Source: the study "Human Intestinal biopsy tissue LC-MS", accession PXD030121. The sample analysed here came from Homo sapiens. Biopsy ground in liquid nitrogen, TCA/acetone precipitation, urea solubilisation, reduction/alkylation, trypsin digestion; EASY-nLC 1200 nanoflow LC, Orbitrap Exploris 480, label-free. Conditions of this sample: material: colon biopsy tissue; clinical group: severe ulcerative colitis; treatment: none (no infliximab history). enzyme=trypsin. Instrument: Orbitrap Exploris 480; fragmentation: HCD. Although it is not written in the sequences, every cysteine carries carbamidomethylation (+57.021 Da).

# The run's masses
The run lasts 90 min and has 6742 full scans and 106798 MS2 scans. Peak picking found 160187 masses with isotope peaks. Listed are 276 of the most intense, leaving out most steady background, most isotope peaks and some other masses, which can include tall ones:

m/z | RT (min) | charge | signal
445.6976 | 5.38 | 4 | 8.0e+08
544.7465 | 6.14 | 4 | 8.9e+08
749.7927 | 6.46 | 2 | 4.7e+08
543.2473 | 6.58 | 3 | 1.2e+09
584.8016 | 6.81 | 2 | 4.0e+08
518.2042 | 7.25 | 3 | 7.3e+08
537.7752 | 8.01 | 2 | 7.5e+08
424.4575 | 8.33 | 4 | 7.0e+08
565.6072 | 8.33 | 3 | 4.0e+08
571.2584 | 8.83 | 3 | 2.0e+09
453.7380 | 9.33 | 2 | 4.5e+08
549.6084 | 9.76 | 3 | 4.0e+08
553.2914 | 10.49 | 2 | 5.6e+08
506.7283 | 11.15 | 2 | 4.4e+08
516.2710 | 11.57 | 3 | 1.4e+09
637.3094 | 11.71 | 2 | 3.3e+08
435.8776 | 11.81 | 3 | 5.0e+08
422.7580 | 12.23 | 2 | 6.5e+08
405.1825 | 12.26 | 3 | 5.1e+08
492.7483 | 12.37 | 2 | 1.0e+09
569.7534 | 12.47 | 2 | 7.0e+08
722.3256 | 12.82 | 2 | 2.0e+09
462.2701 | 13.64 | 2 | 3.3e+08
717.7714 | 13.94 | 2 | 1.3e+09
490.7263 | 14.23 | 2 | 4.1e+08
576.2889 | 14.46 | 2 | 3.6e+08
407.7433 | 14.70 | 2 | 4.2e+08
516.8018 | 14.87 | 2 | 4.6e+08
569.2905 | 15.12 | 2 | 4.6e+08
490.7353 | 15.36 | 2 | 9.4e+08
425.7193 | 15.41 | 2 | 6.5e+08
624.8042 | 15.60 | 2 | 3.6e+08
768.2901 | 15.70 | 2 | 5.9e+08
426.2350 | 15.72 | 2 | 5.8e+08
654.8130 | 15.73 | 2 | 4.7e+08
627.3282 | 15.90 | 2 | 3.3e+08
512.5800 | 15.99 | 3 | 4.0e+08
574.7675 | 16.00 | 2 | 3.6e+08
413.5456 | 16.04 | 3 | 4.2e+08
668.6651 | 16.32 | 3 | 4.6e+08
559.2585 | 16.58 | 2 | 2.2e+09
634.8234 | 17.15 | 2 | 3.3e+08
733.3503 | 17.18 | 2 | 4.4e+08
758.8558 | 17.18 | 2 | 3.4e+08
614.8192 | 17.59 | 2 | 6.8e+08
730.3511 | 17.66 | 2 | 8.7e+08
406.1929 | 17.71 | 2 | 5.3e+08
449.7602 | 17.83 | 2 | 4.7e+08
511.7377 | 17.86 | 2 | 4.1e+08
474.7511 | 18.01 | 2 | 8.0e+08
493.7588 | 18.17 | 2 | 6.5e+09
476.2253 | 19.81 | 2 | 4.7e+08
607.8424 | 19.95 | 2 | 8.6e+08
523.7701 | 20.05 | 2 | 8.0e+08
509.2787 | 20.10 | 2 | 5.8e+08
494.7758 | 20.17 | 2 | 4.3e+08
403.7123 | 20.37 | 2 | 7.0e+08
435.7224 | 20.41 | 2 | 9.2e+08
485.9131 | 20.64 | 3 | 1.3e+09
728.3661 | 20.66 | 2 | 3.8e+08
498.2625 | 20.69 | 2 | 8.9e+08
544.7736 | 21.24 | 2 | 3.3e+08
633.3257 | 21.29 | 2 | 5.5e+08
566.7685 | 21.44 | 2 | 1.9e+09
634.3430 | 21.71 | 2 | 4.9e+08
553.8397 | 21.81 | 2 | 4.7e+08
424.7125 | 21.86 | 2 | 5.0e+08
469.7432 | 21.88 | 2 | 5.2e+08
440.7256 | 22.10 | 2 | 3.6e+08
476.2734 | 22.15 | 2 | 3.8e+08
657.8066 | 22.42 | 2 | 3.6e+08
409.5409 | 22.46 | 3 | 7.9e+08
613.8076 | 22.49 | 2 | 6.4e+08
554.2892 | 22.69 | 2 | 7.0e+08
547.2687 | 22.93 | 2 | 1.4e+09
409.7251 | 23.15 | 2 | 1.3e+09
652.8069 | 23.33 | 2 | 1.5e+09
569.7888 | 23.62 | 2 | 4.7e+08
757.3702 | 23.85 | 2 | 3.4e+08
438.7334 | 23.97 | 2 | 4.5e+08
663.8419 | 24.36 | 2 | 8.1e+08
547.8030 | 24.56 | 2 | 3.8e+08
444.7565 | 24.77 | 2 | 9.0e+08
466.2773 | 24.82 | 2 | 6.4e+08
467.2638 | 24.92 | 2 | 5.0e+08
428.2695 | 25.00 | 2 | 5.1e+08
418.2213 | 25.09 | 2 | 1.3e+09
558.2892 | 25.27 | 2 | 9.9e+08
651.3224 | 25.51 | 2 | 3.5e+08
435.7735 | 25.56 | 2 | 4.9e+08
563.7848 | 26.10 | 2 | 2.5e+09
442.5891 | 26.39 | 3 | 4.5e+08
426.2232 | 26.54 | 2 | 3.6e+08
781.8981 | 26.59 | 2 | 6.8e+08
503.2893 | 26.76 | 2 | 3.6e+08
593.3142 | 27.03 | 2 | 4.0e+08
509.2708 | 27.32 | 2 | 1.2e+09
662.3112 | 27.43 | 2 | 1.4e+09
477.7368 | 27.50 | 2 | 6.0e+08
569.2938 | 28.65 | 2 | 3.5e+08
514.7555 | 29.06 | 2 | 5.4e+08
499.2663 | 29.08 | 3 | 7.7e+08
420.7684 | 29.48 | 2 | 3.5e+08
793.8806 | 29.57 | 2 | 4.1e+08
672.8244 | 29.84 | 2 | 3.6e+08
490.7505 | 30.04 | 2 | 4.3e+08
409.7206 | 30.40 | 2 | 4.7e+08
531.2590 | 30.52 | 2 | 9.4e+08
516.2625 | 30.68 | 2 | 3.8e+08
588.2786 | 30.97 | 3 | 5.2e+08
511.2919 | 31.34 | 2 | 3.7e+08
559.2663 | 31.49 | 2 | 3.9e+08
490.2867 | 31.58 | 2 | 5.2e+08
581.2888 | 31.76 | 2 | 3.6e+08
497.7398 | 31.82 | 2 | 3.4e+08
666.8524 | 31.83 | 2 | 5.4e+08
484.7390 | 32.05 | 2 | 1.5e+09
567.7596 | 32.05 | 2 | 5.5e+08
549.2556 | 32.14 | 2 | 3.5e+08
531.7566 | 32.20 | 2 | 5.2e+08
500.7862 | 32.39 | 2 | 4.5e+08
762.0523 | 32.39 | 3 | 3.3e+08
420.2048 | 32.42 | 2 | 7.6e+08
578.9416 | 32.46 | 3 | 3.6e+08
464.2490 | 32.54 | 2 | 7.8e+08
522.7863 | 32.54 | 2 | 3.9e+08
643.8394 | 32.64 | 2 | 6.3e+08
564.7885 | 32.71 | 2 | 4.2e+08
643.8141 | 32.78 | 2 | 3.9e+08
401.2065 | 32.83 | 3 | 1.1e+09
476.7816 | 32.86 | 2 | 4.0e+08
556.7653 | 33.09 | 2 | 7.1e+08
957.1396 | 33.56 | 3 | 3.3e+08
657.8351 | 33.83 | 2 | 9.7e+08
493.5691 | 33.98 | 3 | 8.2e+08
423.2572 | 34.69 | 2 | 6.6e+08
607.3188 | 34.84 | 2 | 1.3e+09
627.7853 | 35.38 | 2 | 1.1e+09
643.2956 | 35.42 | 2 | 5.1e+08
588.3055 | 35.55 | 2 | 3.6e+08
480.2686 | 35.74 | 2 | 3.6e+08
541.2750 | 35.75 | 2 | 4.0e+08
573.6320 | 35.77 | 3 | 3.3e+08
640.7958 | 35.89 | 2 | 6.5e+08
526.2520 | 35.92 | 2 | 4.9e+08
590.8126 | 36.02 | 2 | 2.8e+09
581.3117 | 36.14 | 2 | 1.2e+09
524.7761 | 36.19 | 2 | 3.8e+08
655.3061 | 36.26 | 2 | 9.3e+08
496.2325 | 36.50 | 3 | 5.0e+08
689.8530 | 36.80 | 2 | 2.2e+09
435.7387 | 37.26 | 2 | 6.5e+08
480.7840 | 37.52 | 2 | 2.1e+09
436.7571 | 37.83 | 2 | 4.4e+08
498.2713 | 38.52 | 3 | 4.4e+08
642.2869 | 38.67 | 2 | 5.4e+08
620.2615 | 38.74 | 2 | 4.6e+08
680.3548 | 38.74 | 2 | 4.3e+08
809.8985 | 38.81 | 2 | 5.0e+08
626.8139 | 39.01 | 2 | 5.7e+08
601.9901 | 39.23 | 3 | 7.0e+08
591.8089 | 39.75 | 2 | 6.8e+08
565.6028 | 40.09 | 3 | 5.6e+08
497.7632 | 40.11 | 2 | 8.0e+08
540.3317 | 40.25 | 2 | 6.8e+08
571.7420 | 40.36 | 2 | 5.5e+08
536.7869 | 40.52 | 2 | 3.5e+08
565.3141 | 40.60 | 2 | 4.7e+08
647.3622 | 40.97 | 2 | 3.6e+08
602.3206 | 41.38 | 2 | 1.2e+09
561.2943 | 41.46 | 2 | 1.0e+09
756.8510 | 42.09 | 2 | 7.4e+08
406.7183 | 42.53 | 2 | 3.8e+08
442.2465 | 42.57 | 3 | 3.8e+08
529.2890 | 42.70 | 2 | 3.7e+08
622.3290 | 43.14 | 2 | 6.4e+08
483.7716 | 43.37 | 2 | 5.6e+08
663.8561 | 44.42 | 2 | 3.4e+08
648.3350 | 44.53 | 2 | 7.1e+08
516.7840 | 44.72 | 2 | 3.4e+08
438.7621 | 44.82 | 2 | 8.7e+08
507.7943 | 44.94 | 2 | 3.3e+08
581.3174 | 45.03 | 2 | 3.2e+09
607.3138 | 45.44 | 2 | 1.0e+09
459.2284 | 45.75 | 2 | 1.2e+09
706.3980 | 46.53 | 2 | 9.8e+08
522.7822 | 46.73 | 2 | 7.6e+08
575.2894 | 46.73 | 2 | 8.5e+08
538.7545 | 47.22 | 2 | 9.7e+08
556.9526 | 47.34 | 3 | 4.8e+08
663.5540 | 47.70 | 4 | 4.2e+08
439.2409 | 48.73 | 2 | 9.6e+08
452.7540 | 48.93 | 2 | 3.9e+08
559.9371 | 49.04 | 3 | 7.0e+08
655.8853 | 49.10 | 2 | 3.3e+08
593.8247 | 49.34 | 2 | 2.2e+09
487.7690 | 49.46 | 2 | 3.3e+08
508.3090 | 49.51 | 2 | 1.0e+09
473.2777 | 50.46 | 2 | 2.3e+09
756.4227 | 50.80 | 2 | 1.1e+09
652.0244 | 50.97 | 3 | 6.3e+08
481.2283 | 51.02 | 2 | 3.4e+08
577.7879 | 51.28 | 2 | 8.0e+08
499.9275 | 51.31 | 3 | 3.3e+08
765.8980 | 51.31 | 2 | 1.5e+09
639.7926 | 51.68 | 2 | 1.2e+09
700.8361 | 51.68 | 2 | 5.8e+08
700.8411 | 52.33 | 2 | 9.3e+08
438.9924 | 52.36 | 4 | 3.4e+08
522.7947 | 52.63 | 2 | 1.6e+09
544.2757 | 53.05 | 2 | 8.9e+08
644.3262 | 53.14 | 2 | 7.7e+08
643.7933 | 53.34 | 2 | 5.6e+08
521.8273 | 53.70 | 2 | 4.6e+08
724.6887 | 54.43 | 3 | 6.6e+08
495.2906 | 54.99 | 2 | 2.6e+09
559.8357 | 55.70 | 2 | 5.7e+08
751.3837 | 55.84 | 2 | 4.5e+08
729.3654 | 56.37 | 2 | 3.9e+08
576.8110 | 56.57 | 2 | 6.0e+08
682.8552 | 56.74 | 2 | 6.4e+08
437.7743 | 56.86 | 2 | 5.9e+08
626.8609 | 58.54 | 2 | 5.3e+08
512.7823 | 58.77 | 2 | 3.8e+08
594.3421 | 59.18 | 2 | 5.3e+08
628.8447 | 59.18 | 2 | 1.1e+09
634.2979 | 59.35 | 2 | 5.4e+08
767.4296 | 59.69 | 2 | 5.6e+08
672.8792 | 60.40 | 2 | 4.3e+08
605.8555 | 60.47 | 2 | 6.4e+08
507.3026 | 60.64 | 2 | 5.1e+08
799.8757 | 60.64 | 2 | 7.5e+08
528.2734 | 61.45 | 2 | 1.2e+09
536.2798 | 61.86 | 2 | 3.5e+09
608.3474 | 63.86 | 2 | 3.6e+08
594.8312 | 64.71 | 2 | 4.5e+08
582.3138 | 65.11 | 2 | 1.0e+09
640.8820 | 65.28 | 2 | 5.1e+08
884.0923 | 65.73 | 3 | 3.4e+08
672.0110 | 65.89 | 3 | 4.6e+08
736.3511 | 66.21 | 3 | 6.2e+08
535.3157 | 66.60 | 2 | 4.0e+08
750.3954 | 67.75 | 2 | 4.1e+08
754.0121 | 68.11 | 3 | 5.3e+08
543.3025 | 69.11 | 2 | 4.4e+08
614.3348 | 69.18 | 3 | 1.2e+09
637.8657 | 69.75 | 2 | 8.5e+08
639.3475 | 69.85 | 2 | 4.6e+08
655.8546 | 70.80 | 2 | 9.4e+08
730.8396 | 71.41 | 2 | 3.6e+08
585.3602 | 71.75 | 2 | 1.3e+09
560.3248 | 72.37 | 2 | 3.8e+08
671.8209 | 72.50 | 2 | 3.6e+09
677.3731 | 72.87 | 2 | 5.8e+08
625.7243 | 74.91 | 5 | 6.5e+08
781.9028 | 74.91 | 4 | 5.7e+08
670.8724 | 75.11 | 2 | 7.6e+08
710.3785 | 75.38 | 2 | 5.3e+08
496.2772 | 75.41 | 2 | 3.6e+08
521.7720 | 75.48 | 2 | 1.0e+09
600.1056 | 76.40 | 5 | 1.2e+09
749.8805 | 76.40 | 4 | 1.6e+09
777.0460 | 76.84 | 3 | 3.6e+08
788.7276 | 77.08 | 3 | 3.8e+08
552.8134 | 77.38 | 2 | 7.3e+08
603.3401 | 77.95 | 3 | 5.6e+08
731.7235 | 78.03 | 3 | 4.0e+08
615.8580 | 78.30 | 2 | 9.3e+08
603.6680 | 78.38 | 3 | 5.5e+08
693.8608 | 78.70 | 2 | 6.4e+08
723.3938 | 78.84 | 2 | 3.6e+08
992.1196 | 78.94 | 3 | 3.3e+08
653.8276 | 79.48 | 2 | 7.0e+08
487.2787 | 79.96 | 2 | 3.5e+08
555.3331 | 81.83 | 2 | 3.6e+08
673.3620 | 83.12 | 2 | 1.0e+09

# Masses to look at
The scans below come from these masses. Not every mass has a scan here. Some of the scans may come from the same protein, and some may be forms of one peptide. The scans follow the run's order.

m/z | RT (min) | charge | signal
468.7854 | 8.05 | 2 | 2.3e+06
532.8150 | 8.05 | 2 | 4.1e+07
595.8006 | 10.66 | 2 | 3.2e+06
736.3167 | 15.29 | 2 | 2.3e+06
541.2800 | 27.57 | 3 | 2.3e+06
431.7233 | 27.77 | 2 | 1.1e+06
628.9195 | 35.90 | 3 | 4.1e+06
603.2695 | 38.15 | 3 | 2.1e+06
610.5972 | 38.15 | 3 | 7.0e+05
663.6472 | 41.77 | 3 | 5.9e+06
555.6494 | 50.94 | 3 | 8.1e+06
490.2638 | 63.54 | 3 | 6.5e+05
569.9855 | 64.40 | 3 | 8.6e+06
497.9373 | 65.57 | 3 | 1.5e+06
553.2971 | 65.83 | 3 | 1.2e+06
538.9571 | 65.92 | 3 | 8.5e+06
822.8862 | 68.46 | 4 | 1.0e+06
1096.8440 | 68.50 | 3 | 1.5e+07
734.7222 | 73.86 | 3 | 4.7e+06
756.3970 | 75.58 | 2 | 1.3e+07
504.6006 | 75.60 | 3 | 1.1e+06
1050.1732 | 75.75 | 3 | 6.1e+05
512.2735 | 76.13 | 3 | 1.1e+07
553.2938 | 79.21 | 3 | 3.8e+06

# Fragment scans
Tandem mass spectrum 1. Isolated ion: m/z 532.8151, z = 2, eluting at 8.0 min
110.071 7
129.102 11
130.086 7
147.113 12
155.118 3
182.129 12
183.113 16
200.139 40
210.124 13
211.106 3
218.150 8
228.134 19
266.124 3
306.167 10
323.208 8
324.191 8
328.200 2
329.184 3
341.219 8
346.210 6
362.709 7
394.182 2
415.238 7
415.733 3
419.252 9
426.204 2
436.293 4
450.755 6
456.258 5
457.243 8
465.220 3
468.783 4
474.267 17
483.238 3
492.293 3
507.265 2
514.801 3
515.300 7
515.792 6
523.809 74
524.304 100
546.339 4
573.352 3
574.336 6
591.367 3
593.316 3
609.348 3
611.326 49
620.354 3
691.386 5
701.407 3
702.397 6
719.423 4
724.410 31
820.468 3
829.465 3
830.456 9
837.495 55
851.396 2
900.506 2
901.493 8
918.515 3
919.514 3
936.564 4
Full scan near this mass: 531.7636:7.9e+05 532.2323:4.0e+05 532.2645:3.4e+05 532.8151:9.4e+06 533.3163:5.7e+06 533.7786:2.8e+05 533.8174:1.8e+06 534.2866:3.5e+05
Interpreted peaks:
  147.113 y1 +K
  218.150 y2 +A
  346.210 y3 +Q
  474.267 y4 +Q
  611.326 y5 +H
  306.167 y5++
  724.410 y6 +L
  362.709 y6++
  837.495 y7 +L
  419.252 y7++
  936.564 y8 +V
  468.783 y8++
  228.134 b2 +QV
  341.219 b3 +L
  591.367 b5 +LH
  719.423 b6 +Q
  918.515 b8 +QA
  129.102 y1-H2O
  130.086 y1-NH3
  328.200 y3-H2O
  329.184 y3-NH3
  456.258 y4-H2O
  457.243 y4-NH3
  820.468 y7-NH3
  210.124 b2-H2O
  211.106 b2-NH3
  323.208 b3-H2O
  324.191 b3-NH3
  436.293 b4-H2O
  573.352 b5-H2O
  574.336 b5-NH3
  701.407 b6-H2O
  702.397 b6-NH3
  829.465 b7-H2O
  830.456 b7-NH3
  415.238 b7-H2O++
  415.733 b7-NH3++
  900.506 b8-H2O
  901.493 b8-NH3
  450.755 b8-H2O++
  200.139 a2
  523.809 parent-H2O++
  524.304 parent-NH3++
  266.124 int. HQ
  394.182 int. HQQ
  465.220 int. HQQA
  492.293 int. LLHQ
  507.265 int. LHQQ
  110.071 Imm-H
  919.514 b8 M+1
Matches:
1) QVLLHQQAK (99%)
Protein: Lactotransferrin (LTF, P02788)

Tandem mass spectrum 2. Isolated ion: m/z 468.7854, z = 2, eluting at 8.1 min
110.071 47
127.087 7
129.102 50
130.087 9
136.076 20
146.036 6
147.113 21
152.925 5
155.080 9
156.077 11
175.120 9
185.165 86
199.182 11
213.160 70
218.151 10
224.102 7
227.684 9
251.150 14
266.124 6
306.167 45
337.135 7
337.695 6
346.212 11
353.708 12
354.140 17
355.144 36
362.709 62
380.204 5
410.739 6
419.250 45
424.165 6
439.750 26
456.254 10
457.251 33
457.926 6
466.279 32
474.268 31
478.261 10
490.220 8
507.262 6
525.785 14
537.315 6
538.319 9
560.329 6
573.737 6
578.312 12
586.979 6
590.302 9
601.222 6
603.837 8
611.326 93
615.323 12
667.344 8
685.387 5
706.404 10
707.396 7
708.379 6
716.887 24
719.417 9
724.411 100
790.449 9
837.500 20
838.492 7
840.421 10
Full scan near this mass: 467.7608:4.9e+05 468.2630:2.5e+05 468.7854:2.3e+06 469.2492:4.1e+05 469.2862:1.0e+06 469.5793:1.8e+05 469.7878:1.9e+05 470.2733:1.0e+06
Compared with scan 1, this peptide measures about 128.06 Da lighter. The two peak together, so the shorter may have broken off the longer in the ion source. Recurring here: scan 1's y3, y4, y5, y5++, y6, y6++, y7 and y7++. Moved by the same mass: scan 1's b3 to 213.160 (b2 here), b8 to 790.449 (b7 here).
Interpreted peaks:
  147.113 y1 +K
  218.151 y2 +A
  346.212 y3 +Q
  474.268 y4 +Q
  611.326 y5 +H
  306.167 y5++
  724.411 y6 +L
  362.709 y6++
  837.500 y7 +L
  419.250 y7++
  213.160 b2 +VL
  719.417 b6
  790.449 b7 +A
  129.102 y1-H2O
  130.087 y1-NH3
  456.254 y4-H2O
  707.396 y6-NH3
  410.739 y7-NH3++
  185.165 a2
  251.150 int. LH
  266.124 int. HQ
  110.071 Imm-H
Matches:
1) VLLHQQAK (99%)
Protein: Lactotransferrin (LTF, P02788)

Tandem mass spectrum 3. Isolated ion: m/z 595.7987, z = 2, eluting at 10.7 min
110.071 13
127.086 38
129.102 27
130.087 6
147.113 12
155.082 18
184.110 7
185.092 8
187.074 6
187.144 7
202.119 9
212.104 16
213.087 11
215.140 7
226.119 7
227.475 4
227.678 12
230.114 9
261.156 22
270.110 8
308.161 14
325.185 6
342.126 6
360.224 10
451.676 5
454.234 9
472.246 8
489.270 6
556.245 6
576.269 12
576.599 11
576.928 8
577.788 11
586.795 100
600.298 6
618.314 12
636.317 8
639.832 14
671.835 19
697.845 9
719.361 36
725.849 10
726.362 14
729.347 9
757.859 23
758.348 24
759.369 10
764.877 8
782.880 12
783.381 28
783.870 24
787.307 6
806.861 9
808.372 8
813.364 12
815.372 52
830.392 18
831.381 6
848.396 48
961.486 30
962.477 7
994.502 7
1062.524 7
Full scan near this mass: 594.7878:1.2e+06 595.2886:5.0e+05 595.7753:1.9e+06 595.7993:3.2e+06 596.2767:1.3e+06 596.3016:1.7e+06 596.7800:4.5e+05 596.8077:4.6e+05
Interpreted peaks:
  147.113 y1 +K
  261.156 y2 +N
  360.224 y3 +V
  489.270 y4 +E
  618.314 y5 +E
  719.361 y6 +T
  848.396 y7 +E
  961.486 y8 +I
  1062.524 y9 +T
  230.114 b2 +QT
  472.246 b4 +IE
  831.381 b7 +TEE
  129.102 y1-H2O
  130.087 y1-NH3
  600.298 y5-H2O
  830.392 y7-H2O
  212.104 b2-H2O
  213.087 b2-NH3
  325.185 b3-H2O
  454.234 b4-H2O
  813.364 b7-H2O
  202.119 a2
  586.795 parent-H2O++
  187.144 int. TI-CO
  215.140 int. TI
Matches:
1) QTIETEEVNK (99%)
Protein: Rho GTPase-activating protein 4 (ARHGAP4, P98171)

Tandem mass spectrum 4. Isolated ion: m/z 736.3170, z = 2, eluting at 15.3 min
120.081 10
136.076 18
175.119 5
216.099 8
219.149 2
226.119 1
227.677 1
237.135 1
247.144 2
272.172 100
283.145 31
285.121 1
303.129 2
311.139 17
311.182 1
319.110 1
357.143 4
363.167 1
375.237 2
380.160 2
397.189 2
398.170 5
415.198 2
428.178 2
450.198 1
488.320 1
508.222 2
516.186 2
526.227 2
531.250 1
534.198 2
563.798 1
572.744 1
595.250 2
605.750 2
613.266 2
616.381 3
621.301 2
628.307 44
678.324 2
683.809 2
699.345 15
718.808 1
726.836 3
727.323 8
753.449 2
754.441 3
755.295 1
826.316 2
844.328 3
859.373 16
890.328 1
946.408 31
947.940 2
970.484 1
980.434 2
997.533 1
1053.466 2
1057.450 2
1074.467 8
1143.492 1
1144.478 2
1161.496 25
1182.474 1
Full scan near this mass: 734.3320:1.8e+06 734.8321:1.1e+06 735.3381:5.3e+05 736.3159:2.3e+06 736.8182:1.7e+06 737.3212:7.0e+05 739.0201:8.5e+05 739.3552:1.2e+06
Interpreted peaks:
  175.119 y1 +R
  272.172 y2 +P
  531.250 y5 +GSD
  628.307 y6 +P
  699.345 y7 +A
  859.373 y8 +C
  946.408 y9 +S
  1074.467 y10 +Q
  1161.496 y11 +S
  311.139 b2 +YF
  398.170 b3 +S
  526.227 b4 +Q
  613.266 b5 +S
  844.328 b7 +CA
  1057.450 y10-NH3
  1143.492 y11-H2O
  1144.478 y11-NH3
  572.744 y11-NH3++
  380.160 b3-H2O
  508.222 b4-H2O
  595.250 b5-H2O
  826.316 b7-H2O
  283.145 a2
  727.323 parent-H2O++
  216.099 int. SQ
  226.119 int. APG
  285.121 int. SQS-H2O
  303.129 int. SQS
  319.110 int. SCA
  357.143 int. PGSD
  363.167 int. FSQ
  450.198 int. FSQS
  120.081 Imm-F
  136.076 Imm-Y
Matches:
1) YFSQSCAPGSDPR (99%)
Protein: Lactotransferrin (LTF, P02788)

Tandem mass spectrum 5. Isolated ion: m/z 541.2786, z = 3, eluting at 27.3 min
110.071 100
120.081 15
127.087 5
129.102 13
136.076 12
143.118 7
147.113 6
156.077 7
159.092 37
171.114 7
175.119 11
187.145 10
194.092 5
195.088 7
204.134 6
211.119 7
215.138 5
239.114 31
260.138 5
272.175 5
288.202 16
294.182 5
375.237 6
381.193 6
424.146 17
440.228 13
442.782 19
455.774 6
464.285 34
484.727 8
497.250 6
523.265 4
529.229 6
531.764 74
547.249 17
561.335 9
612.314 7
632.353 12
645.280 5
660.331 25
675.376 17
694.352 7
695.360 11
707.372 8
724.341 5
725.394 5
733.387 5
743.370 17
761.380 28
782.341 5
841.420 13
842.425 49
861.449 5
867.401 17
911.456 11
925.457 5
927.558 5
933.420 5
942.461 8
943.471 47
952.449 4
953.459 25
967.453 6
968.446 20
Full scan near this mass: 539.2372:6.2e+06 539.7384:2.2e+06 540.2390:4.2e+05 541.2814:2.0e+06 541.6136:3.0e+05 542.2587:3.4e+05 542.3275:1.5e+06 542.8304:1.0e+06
Interpreted peaks:
  147.113 y1 +K
  204.134 y2 +G
  375.237 y3 +K[+43.0058]
  561.335 y5 +SV
  675.376 y6 +N
  861.449 y7 +W
  547.249 b5
  660.331 b6 +L
  761.380 b7 +T
  381.193 b7++
  129.102 y1-H2O
  743.370 b7-H2O
  733.387 a7
  159.092 Imm-W
Matches:
1) RSDTSLTWNSVK[+43.0058]GK (90%)
Protein: Lactotransferrin (LTF, P02788)

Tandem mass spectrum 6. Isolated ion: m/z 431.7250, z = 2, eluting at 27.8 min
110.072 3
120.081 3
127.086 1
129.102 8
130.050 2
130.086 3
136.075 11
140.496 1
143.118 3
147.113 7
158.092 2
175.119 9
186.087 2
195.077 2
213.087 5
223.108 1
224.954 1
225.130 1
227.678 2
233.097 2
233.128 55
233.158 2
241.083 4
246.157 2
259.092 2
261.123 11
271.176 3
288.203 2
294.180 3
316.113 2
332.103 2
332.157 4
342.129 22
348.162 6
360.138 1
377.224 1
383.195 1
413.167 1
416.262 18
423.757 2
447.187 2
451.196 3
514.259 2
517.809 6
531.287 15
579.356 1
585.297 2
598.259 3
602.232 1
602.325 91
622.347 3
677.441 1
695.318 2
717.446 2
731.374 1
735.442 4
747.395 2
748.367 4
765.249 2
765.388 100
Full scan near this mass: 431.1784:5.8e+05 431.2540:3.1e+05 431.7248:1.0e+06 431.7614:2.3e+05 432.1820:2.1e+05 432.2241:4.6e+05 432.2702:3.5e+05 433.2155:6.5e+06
Interpreted peaks:
  175.119 y1 +R
  288.203 y2 +L
  416.262 y3 +Q
  531.287 y4 +D
  602.325 y5 +A
  765.388 y6 +Y
  383.195 y6++
  261.123 b2 +PY
  332.157 b3 +A
  447.187 b4 +D
  158.092 y1-NH3
  271.176 y2-NH3
  514.259 y4-NH3
  585.297 y5-NH3
  748.367 y6-NH3
  233.128 a2
  136.075 Imm-Y
Matches:
1) PYADQLR (99%)
Protein: Apolipoprotein A-IV (APOA4, P06727)

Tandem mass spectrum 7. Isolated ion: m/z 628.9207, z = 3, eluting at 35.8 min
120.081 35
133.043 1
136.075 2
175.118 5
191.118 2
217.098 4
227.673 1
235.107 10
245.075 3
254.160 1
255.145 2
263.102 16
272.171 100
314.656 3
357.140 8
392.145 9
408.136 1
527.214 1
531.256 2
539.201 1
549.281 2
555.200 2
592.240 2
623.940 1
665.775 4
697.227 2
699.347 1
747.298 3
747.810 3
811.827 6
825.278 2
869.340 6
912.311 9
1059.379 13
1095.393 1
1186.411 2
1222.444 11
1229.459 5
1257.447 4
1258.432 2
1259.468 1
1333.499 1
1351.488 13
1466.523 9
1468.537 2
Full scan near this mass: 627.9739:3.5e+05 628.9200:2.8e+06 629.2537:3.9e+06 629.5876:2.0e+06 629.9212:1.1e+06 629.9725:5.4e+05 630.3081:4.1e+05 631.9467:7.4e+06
Interpreted peaks: no ion series assigned
Matches: unidentified

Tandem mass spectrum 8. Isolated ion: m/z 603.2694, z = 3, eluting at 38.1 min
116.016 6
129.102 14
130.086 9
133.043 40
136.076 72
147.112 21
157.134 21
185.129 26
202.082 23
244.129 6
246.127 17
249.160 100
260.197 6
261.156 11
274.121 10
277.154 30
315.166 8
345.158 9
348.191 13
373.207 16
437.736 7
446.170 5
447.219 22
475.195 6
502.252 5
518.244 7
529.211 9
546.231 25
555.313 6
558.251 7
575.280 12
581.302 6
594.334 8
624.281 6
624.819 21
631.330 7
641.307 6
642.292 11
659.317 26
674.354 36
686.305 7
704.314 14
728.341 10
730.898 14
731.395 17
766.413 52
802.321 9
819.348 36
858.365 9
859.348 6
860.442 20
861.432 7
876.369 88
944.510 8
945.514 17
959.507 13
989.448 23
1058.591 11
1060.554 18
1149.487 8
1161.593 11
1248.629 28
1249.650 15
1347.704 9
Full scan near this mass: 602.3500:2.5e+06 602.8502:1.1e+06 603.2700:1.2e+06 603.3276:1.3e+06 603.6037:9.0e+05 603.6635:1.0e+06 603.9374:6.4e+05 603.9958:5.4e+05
Interpreted peaks:
  147.112 y1 +K
  261.156 y2 +N
  447.219 y4 +GE
  575.280 y5 +Q
  704.314 y6 +E
  876.369 y8 +GD
  1149.487 y10 +CI
  202.082 b2 +SN
  315.166 b3 +L
  475.195 b4 +C
  546.231 b5 +A
  659.317 b6 +L
  819.348 b7 +C
  989.448 b9 +IG
  129.102 y1-H2O
  130.086 y1-NH3
  244.129 y2-NH3
  558.251 y5-NH3
  686.305 y6-H2O
  858.365 y8-H2O
  859.348 y8-NH3
  529.211 b5-NH3
  641.307 b6-H2O
  642.292 b6-NH3
  802.321 b7-NH3
  345.158 int. LCA
  446.170 int. CIGD
  133.043 Imm-C(cam)
Matches:
1) SNLCALCIGDEQGENK (99%)
Protein: Lactotransferrin (LTF, P02788)
Further peaks fit a co-eluting peptide: YIAIVSTTVETKEPEK/3 at m/z 603.33, with b2 277.154, b3 348.191, y3 373.207, y4 502.252, y6 731.395, y8 959.507, y9 1060.554, y10 1161.593, y11 1248.629, y12 1347.704

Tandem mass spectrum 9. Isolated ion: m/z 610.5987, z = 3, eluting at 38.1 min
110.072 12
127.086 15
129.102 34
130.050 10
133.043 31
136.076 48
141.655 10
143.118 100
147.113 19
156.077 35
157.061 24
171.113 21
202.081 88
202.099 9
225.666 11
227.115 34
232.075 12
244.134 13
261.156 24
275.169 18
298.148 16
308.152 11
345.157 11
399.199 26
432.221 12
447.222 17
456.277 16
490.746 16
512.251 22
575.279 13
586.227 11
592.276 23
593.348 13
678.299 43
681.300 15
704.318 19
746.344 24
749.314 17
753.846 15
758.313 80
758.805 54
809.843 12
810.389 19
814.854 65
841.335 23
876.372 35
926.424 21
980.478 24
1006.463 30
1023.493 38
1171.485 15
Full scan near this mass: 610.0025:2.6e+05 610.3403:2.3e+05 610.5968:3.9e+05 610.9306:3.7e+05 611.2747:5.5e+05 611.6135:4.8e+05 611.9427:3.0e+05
Relative to scan 8, the neutral mass is about 21.99 Da heavier. Shared peaks include scan 8's b2, y1, y2, y4, y5 and y6. Shifted by that mass: that scan's y10 to 1171.485.
Interpreted peaks:
  147.113 y1 +K
  261.156 y2 +N
  447.222 y4 +GE
  575.279 y5 +Q
  704.318 y6 +E
  841.335 y7 +D[+21.9819]
  1171.485 y10 +CIG
  586.227 y10++
  678.299 y12++ +AL
  758.313 y13++ +C
  814.854 y14++ +L
  202.081 b2 +SN
  129.102 y1-H2O
  749.314 y13-H2O++
  345.157 int. LCA
  133.043 Imm-C(cam)
Matches:
1) SNLCALCIGDEQGENK with a sodium ion in place of a proton (+21.982 Da); the site is not settled (90%)
Protein: Lactotransferrin (LTF, P02788)

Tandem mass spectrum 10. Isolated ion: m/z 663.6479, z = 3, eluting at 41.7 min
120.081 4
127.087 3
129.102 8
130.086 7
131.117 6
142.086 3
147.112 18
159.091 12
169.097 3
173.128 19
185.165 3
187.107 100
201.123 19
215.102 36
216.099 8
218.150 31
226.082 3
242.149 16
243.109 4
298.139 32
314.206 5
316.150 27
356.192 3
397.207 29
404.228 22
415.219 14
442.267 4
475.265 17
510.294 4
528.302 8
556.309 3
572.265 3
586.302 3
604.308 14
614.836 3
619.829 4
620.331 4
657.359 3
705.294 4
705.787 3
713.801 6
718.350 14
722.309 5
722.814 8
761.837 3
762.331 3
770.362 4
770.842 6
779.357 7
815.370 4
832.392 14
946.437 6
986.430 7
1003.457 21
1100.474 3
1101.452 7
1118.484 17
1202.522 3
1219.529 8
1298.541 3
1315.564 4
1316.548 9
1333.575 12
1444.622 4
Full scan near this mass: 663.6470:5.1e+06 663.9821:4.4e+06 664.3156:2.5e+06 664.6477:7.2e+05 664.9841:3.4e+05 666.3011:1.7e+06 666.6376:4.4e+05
Interpreted peaks:
  147.112 y1 +K
  218.150 y2 +A
  404.228 y3 +W
  475.265 y4 +A
  604.308 y5 +E
  718.350 y6 +N
  832.392 y7 +N
  946.437 y8 +N
  1003.457 y9 +G
  1118.484 y10 +D
  1219.529 y11 +T
  1333.575 y12 +N
  215.102 b2 +DV
  316.150 b3 +T
  415.219 b4 +V
  528.302 b5 +L
  129.102 y1-H2O
  130.086 y1-NH3
  201.123 y2-NH3
  586.302 y5-H2O
  815.370 y7-NH3
  986.430 y9-NH3
  1100.474 y10-H2O
  1101.452 y10-NH3
  1315.564 y12-H2O
  1316.548 y12-NH3
  722.309 y13-H2O++
  298.139 b3-H2O
  397.207 b4-H2O
  510.294 b5-H2O
  187.107 a2
  216.099 int. NT
  242.149 int. LQ
  243.109 int. QN
  314.206 int. TVL
  356.192 int. LQN
  442.267 int. TVLQ
  159.091 Imm-W
  722.814 y13-H2O++ M+1
Matches:
1) DVTVLQNTDGNNNEAWAK (99%)
Protein: Lactotransferrin (LTF, P02788)

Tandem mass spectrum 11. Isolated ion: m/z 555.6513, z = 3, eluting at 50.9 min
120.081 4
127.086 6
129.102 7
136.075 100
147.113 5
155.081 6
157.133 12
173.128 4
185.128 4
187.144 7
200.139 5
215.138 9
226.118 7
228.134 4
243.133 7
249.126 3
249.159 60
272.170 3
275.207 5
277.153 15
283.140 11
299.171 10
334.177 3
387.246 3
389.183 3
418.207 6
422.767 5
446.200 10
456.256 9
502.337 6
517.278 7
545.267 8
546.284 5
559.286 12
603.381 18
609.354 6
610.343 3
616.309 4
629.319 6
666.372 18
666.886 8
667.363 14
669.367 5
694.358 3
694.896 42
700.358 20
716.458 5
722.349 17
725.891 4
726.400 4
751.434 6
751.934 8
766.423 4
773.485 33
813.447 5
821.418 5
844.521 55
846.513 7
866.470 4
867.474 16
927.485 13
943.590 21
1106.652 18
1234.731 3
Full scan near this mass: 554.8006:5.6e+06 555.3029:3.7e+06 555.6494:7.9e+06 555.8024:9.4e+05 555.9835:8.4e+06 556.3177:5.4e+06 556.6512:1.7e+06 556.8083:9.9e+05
Interpreted peaks:
  147.113 y1 +K
  275.207 y2 +K
  502.337 y4 +NL
  603.381 y5 +T
  716.458 y6 +I
  773.485 y7 +G
  387.246 y7++
  844.521 y8 +A
  422.767 y8++
  943.590 y9 +V
  1106.652 y10 +Y
  694.896 y13++ +GPQ
  751.434 y14++ +L
  277.153 b2 +YL
  334.177 b3 +G
  559.286 b5 +PQ
  722.349 b6 +Y
  821.418 b7 +V
  129.102 y1-H2O
  609.354 y11-NH3++
  249.159 a2
  694.358 a6
  127.086 int. GP-CO
  155.081 int. GP
  187.144 int. IT-CO
  200.139 int. NL-CO
  215.138 int. IT
  226.118 int. PQ
  228.134 int. NL
  283.140 int. GPQ
  389.183 int. PQY
  446.200 int. GPQY
  616.309 int. PQYVAG
  136.075 Imm-Y
  751.934 y14++ M+1
Matches:
1) YLGPQYVAGITNLKK (99%)
Protein: Lactotransferrin (LTF, P02788)
Further peaks fit a co-eluting peptide: AINIADELPR/2 at m/z 556.31, with b2 185.128, y2 272.170, b3 299.171, y5 629.319, y6 700.358, y7 813.447, y8 927.485

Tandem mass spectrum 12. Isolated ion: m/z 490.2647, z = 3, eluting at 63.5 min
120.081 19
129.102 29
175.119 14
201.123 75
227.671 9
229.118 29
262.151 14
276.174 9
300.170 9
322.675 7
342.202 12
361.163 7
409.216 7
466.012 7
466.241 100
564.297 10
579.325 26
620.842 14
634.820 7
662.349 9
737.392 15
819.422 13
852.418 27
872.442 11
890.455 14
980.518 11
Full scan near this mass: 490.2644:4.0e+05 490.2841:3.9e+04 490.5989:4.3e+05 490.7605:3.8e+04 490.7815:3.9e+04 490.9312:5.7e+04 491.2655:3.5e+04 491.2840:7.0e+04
Interpreted peaks:
  175.119 y1 +R
  262.151 y2 +S
  409.216 y3 +F
  466.241 y4 +G
  579.325 y5 +I
  737.392 y7 +SA
  852.418 y8 +D
  980.518 y9 +K
  564.297 y10++ +F
  620.842 y11++ +L
  229.118 b2 +DL
  342.202 b3 +L
  819.422 b7
  890.455 b8 +A
  872.442 b8-H2O
  201.123 a2
  120.081 Imm-F
Matches:
1) DLLFKDSAIGFSR (99%)
Protein: Lactotransferrin (LTF, P02788)

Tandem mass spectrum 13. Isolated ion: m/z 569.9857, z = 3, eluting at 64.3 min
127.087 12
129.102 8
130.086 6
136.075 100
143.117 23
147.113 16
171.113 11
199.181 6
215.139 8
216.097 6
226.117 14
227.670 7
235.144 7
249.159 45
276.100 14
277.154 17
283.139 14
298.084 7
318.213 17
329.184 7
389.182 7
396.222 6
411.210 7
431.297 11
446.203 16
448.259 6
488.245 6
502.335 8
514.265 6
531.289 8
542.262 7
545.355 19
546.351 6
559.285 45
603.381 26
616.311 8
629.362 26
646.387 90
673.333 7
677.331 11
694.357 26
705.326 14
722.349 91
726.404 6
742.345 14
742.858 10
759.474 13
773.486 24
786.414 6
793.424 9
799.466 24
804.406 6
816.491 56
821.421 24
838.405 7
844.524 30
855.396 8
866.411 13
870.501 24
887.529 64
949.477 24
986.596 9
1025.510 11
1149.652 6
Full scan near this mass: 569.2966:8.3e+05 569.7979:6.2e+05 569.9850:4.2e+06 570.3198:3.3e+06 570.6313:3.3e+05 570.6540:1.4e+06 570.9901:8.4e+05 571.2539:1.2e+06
Compared with scan 11, the neutral mass is about 43.00 Da heavier. Recurring here: scan 11's b2, b5, b6, b7 and y1. Moved by the same mass: that scan's y2 to 318.213, y5 to 646.387, y6 to 759.474, y7 to 816.491, y8 to 887.529.
Interpreted peaks:
  147.113 y1 +K
  318.213 y2 +K[+43.0058]
  431.297 y3 +L
  646.387 y5 +TN
  759.474 y6 +I
  816.491 y7 +G
  887.529 y8 +A
  986.596 y9 +V
  1149.652 y10 +Y
  277.154 b2 +YL
  559.285 b5 +GPQ
  722.349 b6 +Y
  821.421 b7 +V
  949.477 b9 +AG
  129.102 y1-H2O
  130.086 y1-NH3
  629.362 y5-NH3
  799.466 y7-NH3
  870.501 y8-NH3
  542.262 b5-NH3
  705.326 b6-NH3
  249.159 a2
  531.289 a5
  694.357 a6
  793.424 a7
  143.117 int. LG-CO
  171.113 int. LG
  215.139 int. IT
  216.097 int. TN
  226.117 int. PQ
  283.139 int. GPQ
  329.184 int. ITN
  389.182 int. PQY
  396.222 int. LGPQ
  446.203 int. GPQY
  616.311 int. PQYVAG
  136.075 Imm-Y
Matches:
1) YLGPQYVAGITNLK[+43.0058]K (90%)
Protein: Lactotransferrin (LTF, P02788)

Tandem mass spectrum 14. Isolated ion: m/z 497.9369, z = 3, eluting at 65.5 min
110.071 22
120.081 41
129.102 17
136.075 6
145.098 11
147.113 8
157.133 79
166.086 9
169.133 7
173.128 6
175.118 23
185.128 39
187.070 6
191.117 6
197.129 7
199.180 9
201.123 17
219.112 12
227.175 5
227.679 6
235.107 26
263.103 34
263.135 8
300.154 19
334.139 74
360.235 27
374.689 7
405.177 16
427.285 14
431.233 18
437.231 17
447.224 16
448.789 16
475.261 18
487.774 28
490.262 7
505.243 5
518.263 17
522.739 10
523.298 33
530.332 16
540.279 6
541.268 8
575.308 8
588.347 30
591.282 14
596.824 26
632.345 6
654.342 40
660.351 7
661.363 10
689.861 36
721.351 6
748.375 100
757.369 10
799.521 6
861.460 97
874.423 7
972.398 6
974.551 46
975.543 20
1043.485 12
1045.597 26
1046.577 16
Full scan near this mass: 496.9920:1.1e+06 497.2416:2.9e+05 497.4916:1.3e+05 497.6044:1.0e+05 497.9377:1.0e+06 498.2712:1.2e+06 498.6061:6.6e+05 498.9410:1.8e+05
Interpreted peaks:
  175.118 y1 +R
  360.235 y3 +GK
  475.261 y4 +D
  588.347 y5 +L
  748.375 y6 +C
  374.689 y6++
  861.460 y7 +L
  431.233 y7++
  974.551 y8 +L
  487.774 y8++
  1045.597 y9 +A
  523.298 y9++
  596.824 y10++ +F
  654.342 y11++ +D
  689.861 y12++ +A
  185.128 b2 +LA
  300.154 b3 +D
  447.224 b4 +F
  518.263 b5 +A
  157.133 a2
  490.262 a5
  187.070 int. AD
  191.117 int. FA-CO
  199.180 int. LL-CO
  219.112 int. FA
  227.175 int. LL
  235.107 int. DF-CO
  263.103 int. DF
  334.139 int. ADF
  405.177 int. ADFA
  120.081 Imm-F
Matches:
1) LADFALLCLDGKR (99%)
Protein: Lactotransferrin (LTF, P02788)

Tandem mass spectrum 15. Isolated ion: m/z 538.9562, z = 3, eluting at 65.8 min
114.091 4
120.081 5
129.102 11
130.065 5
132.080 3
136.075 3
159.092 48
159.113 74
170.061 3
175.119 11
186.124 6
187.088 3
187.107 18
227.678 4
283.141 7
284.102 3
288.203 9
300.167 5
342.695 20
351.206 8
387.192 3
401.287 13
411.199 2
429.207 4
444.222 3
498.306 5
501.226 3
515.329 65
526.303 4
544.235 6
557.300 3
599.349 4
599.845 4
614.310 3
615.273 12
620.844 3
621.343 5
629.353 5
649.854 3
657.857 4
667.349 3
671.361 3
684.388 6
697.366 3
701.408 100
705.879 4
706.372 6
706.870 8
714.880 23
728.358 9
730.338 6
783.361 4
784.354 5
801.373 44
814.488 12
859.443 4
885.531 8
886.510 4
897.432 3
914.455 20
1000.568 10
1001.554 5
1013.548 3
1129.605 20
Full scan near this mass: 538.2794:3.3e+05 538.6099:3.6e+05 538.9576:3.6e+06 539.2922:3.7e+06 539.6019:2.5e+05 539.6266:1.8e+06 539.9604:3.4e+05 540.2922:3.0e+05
Interpreted peaks:
  175.119 y1 +R
  288.203 y2 +L
  401.287 y3 +L
  515.329 y4 +N
  701.408 y5 +W
  351.206 y5++
  814.488 y6 +I
  885.531 y7 +A
  1000.568 y8 +D
  1129.605 y9 +E
  629.353 y10++ +K
  657.857 y11++ +G
  714.880 y12++ +N
  187.107 b2 +SV
  730.338 b7
  801.373 b8 +A
  914.455 b9 +I
  498.306 y4-NH3
  684.388 y5-NH3
  342.695 y5-NH3++
  620.844 y10-NH3++
  705.879 y12-H2O++
  706.372 y12-NH3++
  283.141 b3-H2O
  783.361 b8-H2O
  784.354 b8-NH3
  897.432 b9-NH3
  159.113 a2
  186.124 int. GK
  300.167 int. NGK
  429.207 int. NGKE
  159.092 Imm-W
  621.343 y10-NH3++ M+1
  706.870 y12-NH3++ M+1
Matches:
1) SVNGKEDAIWNLLR (99%)
Protein: Lactotransferrin (LTF, P02788)

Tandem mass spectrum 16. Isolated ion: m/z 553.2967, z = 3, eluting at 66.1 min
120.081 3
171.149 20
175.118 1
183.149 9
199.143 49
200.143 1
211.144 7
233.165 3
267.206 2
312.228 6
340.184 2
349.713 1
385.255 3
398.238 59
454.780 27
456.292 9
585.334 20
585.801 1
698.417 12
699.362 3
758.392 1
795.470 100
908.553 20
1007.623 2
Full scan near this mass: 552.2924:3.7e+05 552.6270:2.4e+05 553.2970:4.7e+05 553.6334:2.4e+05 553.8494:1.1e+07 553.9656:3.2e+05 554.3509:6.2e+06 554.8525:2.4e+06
Interpreted peaks:
  175.118 y1 +R
  758.392 y6
  585.801 y10++
  699.362 y12++ +NL
  233.165 a2
  120.081 Imm-F
Matches:
1) FINLNGLQHEGIFR (90%)
Protein: Rho GTPase-activating protein 4 (ARHGAP4, P98171)
Further peaks fit a co-eluting peptide: VVLPIEAPIR/2 at m/z 553.85, with b2 199.143, b3 312.228, y3 385.255, y4 456.292, y5 585.334, y6 698.417, y7 795.470, y8 908.553, y9 1007.623

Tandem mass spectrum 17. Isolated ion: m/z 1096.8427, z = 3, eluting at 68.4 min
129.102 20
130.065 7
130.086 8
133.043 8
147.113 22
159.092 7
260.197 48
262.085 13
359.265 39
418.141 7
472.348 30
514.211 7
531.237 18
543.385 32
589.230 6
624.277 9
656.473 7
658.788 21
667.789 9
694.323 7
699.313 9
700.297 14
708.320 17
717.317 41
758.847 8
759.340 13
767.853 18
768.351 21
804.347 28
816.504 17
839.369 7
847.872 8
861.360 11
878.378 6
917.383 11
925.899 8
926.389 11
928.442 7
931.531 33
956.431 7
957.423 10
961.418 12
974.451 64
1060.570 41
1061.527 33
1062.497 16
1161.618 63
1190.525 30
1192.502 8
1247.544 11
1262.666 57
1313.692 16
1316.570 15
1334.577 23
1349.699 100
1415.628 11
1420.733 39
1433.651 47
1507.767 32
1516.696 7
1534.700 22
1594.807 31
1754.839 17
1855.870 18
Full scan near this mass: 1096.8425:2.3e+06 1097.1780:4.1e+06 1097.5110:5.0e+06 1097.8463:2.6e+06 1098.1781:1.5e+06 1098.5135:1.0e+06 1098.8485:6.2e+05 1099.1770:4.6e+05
Interpreted peaks:
  147.113 y1 +K
  260.197 y2 +L
  359.265 y3 +V
  472.348 y4 +L
  543.385 y5 +A
  656.473 y6 +I
  816.504 y7 +C
  931.531 y8 +D
  1060.570 y9 +E
  1161.618 y10 +T
  1262.666 y11 +T
  1349.699 y12 +S
  1420.733 y13 +A
  1507.767 y14 +S
  1594.807 y15 +S
  1754.839 y16 +C
  1855.870 y17 +T
  928.442 y17++
  531.237 b4
  717.317 b5 +W
  804.347 b6 +S
  861.360 b7 +G
  974.451 b8 +L
  1190.525 b10 +SE
  1247.544 b11 +G
  624.277 b11++
  1334.577 b12 +S
  667.789 b12++
  1433.651 b13 +V
  1534.700 b14 +T
  767.853 b14++
  847.872 b15++ +C
  129.102 y1-H2O
  130.086 y1-NH3
  514.211 b4-NH3
  699.313 b5-H2O
  700.297 b5-NH3
  956.431 b8-H2O
  957.423 b8-NH3
  1316.570 b12-H2O
  658.788 b12-H2O++
  1415.628 b13-H2O
  708.320 b13-H2O++
  1516.696 b14-H2O
  758.847 b14-H2O++
  759.340 b14-NH3++
  925.899 b17-H2O++
  926.389 b17-NH3++
  961.418 b18-H2O++
  262.085 int. TC
  133.043 Imm-C(cam)
  159.092 Imm-W
  768.351 b14++ M+1
Matches:
1) KCNQWSGLSEGSVTCSSASTTEDCIALVLK (99%)
Protein: Lactotransferrin (LTF, P02788)

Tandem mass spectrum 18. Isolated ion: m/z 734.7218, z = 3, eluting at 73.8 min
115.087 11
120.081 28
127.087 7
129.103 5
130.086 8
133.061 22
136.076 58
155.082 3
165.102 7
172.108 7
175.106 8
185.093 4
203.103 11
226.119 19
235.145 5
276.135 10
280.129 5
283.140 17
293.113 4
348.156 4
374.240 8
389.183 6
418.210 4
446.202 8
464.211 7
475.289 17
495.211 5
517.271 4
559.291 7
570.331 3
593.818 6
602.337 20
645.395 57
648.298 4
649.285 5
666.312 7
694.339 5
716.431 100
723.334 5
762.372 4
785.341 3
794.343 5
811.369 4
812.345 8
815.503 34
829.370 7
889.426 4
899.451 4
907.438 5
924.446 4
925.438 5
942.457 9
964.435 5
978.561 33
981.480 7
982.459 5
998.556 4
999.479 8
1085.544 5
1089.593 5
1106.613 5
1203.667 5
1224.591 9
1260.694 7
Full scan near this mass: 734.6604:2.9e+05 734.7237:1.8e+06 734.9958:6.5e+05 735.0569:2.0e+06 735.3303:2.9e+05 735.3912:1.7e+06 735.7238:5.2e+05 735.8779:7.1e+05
Interpreted peaks:
  374.240 y3 +NLK
  475.289 y4 +T
  645.395 y6 +GI
  716.431 y7 +A
  815.503 y8 +V
  978.561 y9 +Y
  1106.613 y10 +Q
  1203.667 y11 +P
  602.337 y11++
  1260.694 y12 +G
  203.103 b2 +TT
  495.211 b4 +YE
  666.312 b5 +K[+43.0058]
  829.370 b6 +Y
  942.457 b7 +L
  999.479 b8 +G
  1224.591 b10 +PQ
  694.339 b11++ +Y
  129.103 y1-H2O
  130.086 y1-NH3
  1089.593 y10-NH3
  593.818 y11-NH3++
  185.093 b2-H2O
  348.156 b3-H2O
  648.298 b5-H2O
  649.285 b5-NH3
  811.369 b6-H2O
  812.345 b6-NH3
  924.446 b7-H2O
  925.438 b7-NH3
  981.480 b8-H2O
  982.459 b8-NH3
  175.106 a2
  127.087 int. GP-CO
  155.082 int. GP
  226.119 int. PQ
  283.140 int. GPQ
  293.113 int. YE
  389.183 int. PQY
  446.202 int. GPQY
  464.211 int. YEK[+43.0058]
  559.291 int. PQYVA
  136.076 Imm-Y
Matches:
1) TTYEK[+43.0058]YLGPQYVAGITNLK (90%)
Protein: Lactotransferrin (LTF, P02788)

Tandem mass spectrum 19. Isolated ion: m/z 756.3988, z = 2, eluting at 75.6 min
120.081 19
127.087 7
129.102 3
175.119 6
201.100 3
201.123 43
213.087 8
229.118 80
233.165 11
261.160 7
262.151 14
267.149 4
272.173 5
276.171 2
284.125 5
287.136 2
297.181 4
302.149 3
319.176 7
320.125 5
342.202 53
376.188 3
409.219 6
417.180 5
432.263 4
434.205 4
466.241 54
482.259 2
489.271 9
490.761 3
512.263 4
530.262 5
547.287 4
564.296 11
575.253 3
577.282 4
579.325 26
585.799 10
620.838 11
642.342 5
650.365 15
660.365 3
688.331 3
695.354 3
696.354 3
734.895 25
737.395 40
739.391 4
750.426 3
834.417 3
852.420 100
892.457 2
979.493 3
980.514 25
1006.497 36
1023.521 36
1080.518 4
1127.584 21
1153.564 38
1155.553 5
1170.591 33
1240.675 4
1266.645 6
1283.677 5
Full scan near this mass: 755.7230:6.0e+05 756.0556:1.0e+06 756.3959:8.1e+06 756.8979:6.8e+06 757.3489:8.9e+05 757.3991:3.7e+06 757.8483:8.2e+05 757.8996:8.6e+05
Compared with scan 12, the neutral mass is about 43.01 Da heavier. Recurring here: scan 12's b3, y1, y2, y3, y4, y5, y7 and y8. Moved by the same mass, divided by the ion's charge: scan 12's y9 to 1023.521, y10++ to 585.799, y11++ to 642.342.
Interpreted peaks:
  175.119 y1 +R
  262.151 y2 +S
  409.219 y3 +F
  466.241 y4 +G
  579.325 y5 +I
  650.365 y6 +A
  737.395 y7 +S
  852.420 y8 +D
  1023.521 y9 +K[+43.0058]
  512.263 y9++
  1170.591 y10 +F
  585.799 y10++
  1283.677 y11 +L
  642.342 y11++
  229.118 b2 +DL
  342.202 b3 +L
  489.271 b4 +F
  660.365 b5 +K[+43.0058]
  834.417 y8-H2O
  1006.497 y9-NH3
  1153.564 y10-NH3
  577.282 y10-NH3++
  1266.645 y11-NH3
  201.123 a2
  233.165 int. LF-CO
  261.160 int. LF
  287.136 int. K[+43.0058]D
  319.176 int. FK[+43.0058]
  432.263 int. LFK[+43.0058]
  434.205 int. FK[+43.0058]D
  547.287 int. LFK[+43.0058]D
  120.081 Imm-F
Matches:
1) DLLFK[+43.0058]DSAIGFSR (90%)
Protein: Lactotransferrin (LTF, P02788)

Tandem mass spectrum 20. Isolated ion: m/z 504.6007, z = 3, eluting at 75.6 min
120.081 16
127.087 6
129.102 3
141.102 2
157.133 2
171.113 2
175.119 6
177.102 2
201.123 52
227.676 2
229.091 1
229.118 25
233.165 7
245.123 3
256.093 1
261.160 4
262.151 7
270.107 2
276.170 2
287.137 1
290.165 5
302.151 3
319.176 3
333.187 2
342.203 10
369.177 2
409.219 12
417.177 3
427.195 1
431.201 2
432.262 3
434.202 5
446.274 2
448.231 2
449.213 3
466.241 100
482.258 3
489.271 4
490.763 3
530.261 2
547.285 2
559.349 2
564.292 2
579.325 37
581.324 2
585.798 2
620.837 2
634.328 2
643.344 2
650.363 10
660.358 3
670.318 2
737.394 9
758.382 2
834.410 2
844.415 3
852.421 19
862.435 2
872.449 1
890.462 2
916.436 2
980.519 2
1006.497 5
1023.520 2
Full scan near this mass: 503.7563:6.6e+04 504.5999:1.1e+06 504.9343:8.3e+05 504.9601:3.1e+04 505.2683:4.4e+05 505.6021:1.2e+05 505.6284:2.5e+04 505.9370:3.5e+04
The same neutral mass as scan 19, in a different charge state and at about the same time. Shared peaks include scan 19's y3, y4, y5, y6, y7, y8, y9 and y10++.
Interpreted peaks:
  175.119 y1 +R
  262.151 y2 +S
  409.219 y3 +F
  466.241 y4 +G
  579.325 y5 +I
  290.165 y5++
  650.363 y6 +A
  737.394 y7 +S
  852.421 y8 +D
  1023.520 y9 +K[+43.0058]
  585.798 y10++ +F
  229.118 b2 +DL
  342.203 b3 +L
  489.271 b4 +F
  862.435 b7 +K[+43.0058]DS
  245.123 y2-NH3
  448.231 y4-H2O
  449.213 y4-NH3
  834.410 y8-H2O
  1006.497 y9-NH3
  643.344 b5-NH3
  844.415 b7-H2O
  916.436 b8-NH3
  201.123 a2
  171.113 int. IG
  233.165 int. LF-CO
  261.160 int. LF
  287.137 int. K[+43.0058]D
  319.176 int. FK[+43.0058]
  432.262 int. LFK[+43.0058]
  434.202 int. FK[+43.0058]D
  547.285 int. LFK[+43.0058]D
  120.081 Imm-F
Matches:
1) DLLFK[+43.0058]DSAIGFSR (90%)
Protein: Lactotransferrin (LTF, P02788)

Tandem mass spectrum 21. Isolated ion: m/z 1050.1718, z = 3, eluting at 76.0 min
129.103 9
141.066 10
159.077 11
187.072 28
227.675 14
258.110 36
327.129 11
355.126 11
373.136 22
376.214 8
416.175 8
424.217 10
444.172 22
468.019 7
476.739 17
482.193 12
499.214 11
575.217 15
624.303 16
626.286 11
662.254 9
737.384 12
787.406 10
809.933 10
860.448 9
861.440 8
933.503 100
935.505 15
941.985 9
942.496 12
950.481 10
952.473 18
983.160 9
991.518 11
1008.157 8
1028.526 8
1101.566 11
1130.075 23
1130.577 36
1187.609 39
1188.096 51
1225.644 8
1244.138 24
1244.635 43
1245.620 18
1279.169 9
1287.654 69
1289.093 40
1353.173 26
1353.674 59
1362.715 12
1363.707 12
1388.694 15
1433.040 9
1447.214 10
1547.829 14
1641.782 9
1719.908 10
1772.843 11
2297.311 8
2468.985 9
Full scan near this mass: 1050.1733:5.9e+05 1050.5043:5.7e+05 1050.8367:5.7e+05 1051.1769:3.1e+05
Interpreted peaks:
  424.217 y3 +NYK
  624.303 y5 +AE
  737.384 y6 +L
  933.503 y8 +PV
  1362.715 y12
  1547.829 y14 +GK
  809.933 y15++ +A
  1719.908 y16 +T
  860.448 y16++
  941.985 y17++ +Y
  991.518 y18++ +V
  1101.566 y20++ +GY
  1130.075 y21++ +G
  1187.609 y22++ +D
  1244.138 y23++ +L
  1287.654 y24++ +S
  1353.173 y25++ +M
  1388.694 y26++ +A
  187.072 b2 +GE
  258.110 b3 +A
  373.136 b4 +D
  444.172 b5 +A
  575.217 b6 +M
  662.254 b7 +S
  129.103 y1-H2O
  355.126 b4-H2O
  159.077 a2
  1130.577 y21++ M+1
  1244.635 y23++ M+1
  1353.674 y25++ M+1
  1363.707 y12 M+1
Matches:
1) GEADAMSLDGGYVYTAGKCGLVPVLAENYK (99%)
Protein: Lactotransferrin (LTF, P02788)

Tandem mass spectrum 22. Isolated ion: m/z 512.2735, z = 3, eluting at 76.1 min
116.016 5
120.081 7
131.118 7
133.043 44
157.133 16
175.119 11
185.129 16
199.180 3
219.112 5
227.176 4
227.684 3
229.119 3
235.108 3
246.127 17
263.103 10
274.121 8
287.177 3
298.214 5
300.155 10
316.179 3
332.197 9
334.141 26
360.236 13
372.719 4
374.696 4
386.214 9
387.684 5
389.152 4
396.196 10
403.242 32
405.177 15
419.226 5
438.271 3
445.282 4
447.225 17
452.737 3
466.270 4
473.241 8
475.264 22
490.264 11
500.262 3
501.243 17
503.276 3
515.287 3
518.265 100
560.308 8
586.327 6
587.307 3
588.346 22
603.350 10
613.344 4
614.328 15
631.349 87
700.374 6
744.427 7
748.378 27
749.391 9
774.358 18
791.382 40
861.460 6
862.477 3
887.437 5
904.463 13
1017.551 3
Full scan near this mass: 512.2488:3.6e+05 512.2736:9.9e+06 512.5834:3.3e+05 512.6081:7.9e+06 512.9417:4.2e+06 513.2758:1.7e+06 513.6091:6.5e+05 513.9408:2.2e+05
Relative to scan 14, this peptide measures about 43.01 Da heavier. The peaks in common include scan 14's b2, b3, b4, b5 and y1. Shifted by that mass, divided by the ion's charge: scan 14's y3 to 403.242, y6 to 791.382, y6++ to 396.196, y7++ to 452.737.
Interpreted peaks:
  175.119 y1 +R
  403.242 y3 +GK[+43.0058]
  316.179 y5++ +LD
  791.382 y6 +C
  396.196 y6++
  452.737 y7++ +L
  185.129 b2 +LA
  300.155 b3 +D
  447.225 b4 +F
  518.265 b5 +A
  631.349 b6 +L
  744.427 b7 +L
  904.463 b8 +C
  1017.551 b9 +L
  386.214 y3-NH3
  500.262 y4-H2O
  501.243 y4-NH3
  614.328 y5-NH3
  774.358 y6-NH3
  387.684 y6-NH3++
  887.437 y7-NH3
  613.344 b6-H2O
  157.133 a2
  419.226 a4
  490.264 a5
  603.350 a6
  199.180 int. LL-CO
  219.112 int. FA
  227.176 int. LL
  229.119 int. LD
  235.108 int. DF-CO
  246.127 int. LC-CO
  263.103 int. DF
  274.121 int. LC
  298.214 int. ALL
  332.197 int. FAL
  334.141 int. ADF
  389.152 int. CLD
  405.177 int. ADFA
  445.282 int. FALL
  120.081 Imm-F
  133.043 Imm-C(cam)
Matches:
1) LADFALLCLDGK[+43.0058]R (90%)
Protein: Lactotransferrin (LTF, P02788)

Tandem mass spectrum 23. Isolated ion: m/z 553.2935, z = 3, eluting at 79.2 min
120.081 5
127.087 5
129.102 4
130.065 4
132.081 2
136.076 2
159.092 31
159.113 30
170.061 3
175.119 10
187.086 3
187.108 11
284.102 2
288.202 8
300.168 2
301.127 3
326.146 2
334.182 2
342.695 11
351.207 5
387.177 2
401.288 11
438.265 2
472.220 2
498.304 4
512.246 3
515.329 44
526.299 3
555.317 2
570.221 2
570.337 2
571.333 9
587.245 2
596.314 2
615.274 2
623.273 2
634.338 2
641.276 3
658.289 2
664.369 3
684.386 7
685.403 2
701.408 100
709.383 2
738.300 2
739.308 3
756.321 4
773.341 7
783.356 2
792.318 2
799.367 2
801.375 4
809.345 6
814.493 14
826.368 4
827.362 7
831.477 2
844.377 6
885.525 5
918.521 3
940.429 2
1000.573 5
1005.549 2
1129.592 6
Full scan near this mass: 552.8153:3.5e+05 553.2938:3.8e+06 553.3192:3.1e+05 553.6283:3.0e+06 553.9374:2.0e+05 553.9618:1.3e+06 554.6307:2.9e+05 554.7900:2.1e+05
Relative to scan 15, the neutral mass is about 43.01 Da heavier. Recurring here: scan 15's y2, y3, y4, y5, y5++, y6, y7 and y9. Moved by the same mass: that scan's b7 to 773.341, b8 to 844.377.
Interpreted peaks:
  175.119 y1 +R
  288.202 y2 +L
  401.288 y3 +L
  515.329 y4 +N
  701.408 y5 +W
  351.207 y5++
  814.493 y6 +I
  885.525 y7 +A
  1129.592 y9 +ED
  187.108 b2 +SV
  773.341 b7
  387.177 b7++
  844.377 b8 +A
  498.304 y4-NH3
  684.386 y5-NH3
  342.695 y5-NH3++
  512.246 b5-NH3
  756.321 b7-NH3
  826.368 b8-H2O
  827.362 b8-NH3
  940.429 b9-NH3
  159.113 a2
  300.168 int. IW
  301.127 int. WN
  159.092 Imm-W
Matches:
1) SVNGK[+43.0058]EDAIWNLLR (85%)
2) other (15%)
Protein: Lactotransferrin (LTF, P02788)

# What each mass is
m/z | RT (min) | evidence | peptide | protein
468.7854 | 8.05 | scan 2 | VLLHQQAK | LTF
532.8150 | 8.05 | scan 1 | QVLLHQQAK | LTF
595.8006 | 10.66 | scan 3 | QTIETEEVNK | ARHGAP4
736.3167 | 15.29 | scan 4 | YFSQSCAPGSDPR | LTF
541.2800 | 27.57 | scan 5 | RSDTSLTWNSVK[+43.0058]GK | LTF
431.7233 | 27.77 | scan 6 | PYADQLR | APOA4
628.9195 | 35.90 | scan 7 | not assigned | -
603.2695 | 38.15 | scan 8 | SNLCALCIGDEQGENK | LTF
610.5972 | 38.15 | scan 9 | SNLCALCIGDEQGENK and a sodium ion in place of a proton (+21.982 Da), position not fixed by the fragments | LTF
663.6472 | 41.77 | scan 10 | DVTVLQNTDGNNNEAWAK | LTF
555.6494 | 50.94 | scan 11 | YLGPQYVAGITNLKK | LTF
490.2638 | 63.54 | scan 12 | DLLFKDSAIGFSR | LTF
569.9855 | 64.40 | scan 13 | YLGPQYVAGITNLK[+43.0058]K | LTF
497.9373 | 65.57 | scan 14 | LADFALLCLDGKR | LTF
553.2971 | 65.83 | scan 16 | FINLNGLQHEGIFR | ARHGAP4
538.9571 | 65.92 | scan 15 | SVNGKEDAIWNLLR | LTF
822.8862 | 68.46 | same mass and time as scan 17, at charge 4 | KCNQWSGLSEGSVTCSSASTTEDCIALVLK | LTF
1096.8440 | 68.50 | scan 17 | KCNQWSGLSEGSVTCSSASTTEDCIALVLK | LTF
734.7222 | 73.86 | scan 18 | TTYEK[+43.0058]YLGPQYVAGITNLK | LTF
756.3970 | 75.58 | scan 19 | DLLFK[+43.0058]DSAIGFSR | LTF
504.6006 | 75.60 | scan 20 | DLLFK[+43.0058]DSAIGFSR | LTF
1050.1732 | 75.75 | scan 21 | GEADAMSLDGGYVYTAGKCGLVPVLAENYK | LTF
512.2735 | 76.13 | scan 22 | LADFALLCLDGK[+43.0058]R | LTF
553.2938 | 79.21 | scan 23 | SVNGK[+43.0058]EDAIWNLLR | LTF

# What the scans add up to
- Scans 1, 2, 4, 5, 8, 9, 10, 11, 12, 13, 14, 15, 17, 18, 19, 20, 21, 22 and 23: 13 peptides of Lactotransferrin (LTF, P02788). These scans cover residues 278-291, 316-328, 376-435, 462-475, 507-535, 566-583, 587-599, 630-638 and 676-695 of its 710 residues.
- Scans 3 and 16: 2 peptides of Rho GTPase-activating protein 4 (ARHGAP4, P98171). These scans cover residues 372-381 and 530-543 of its 946 residues.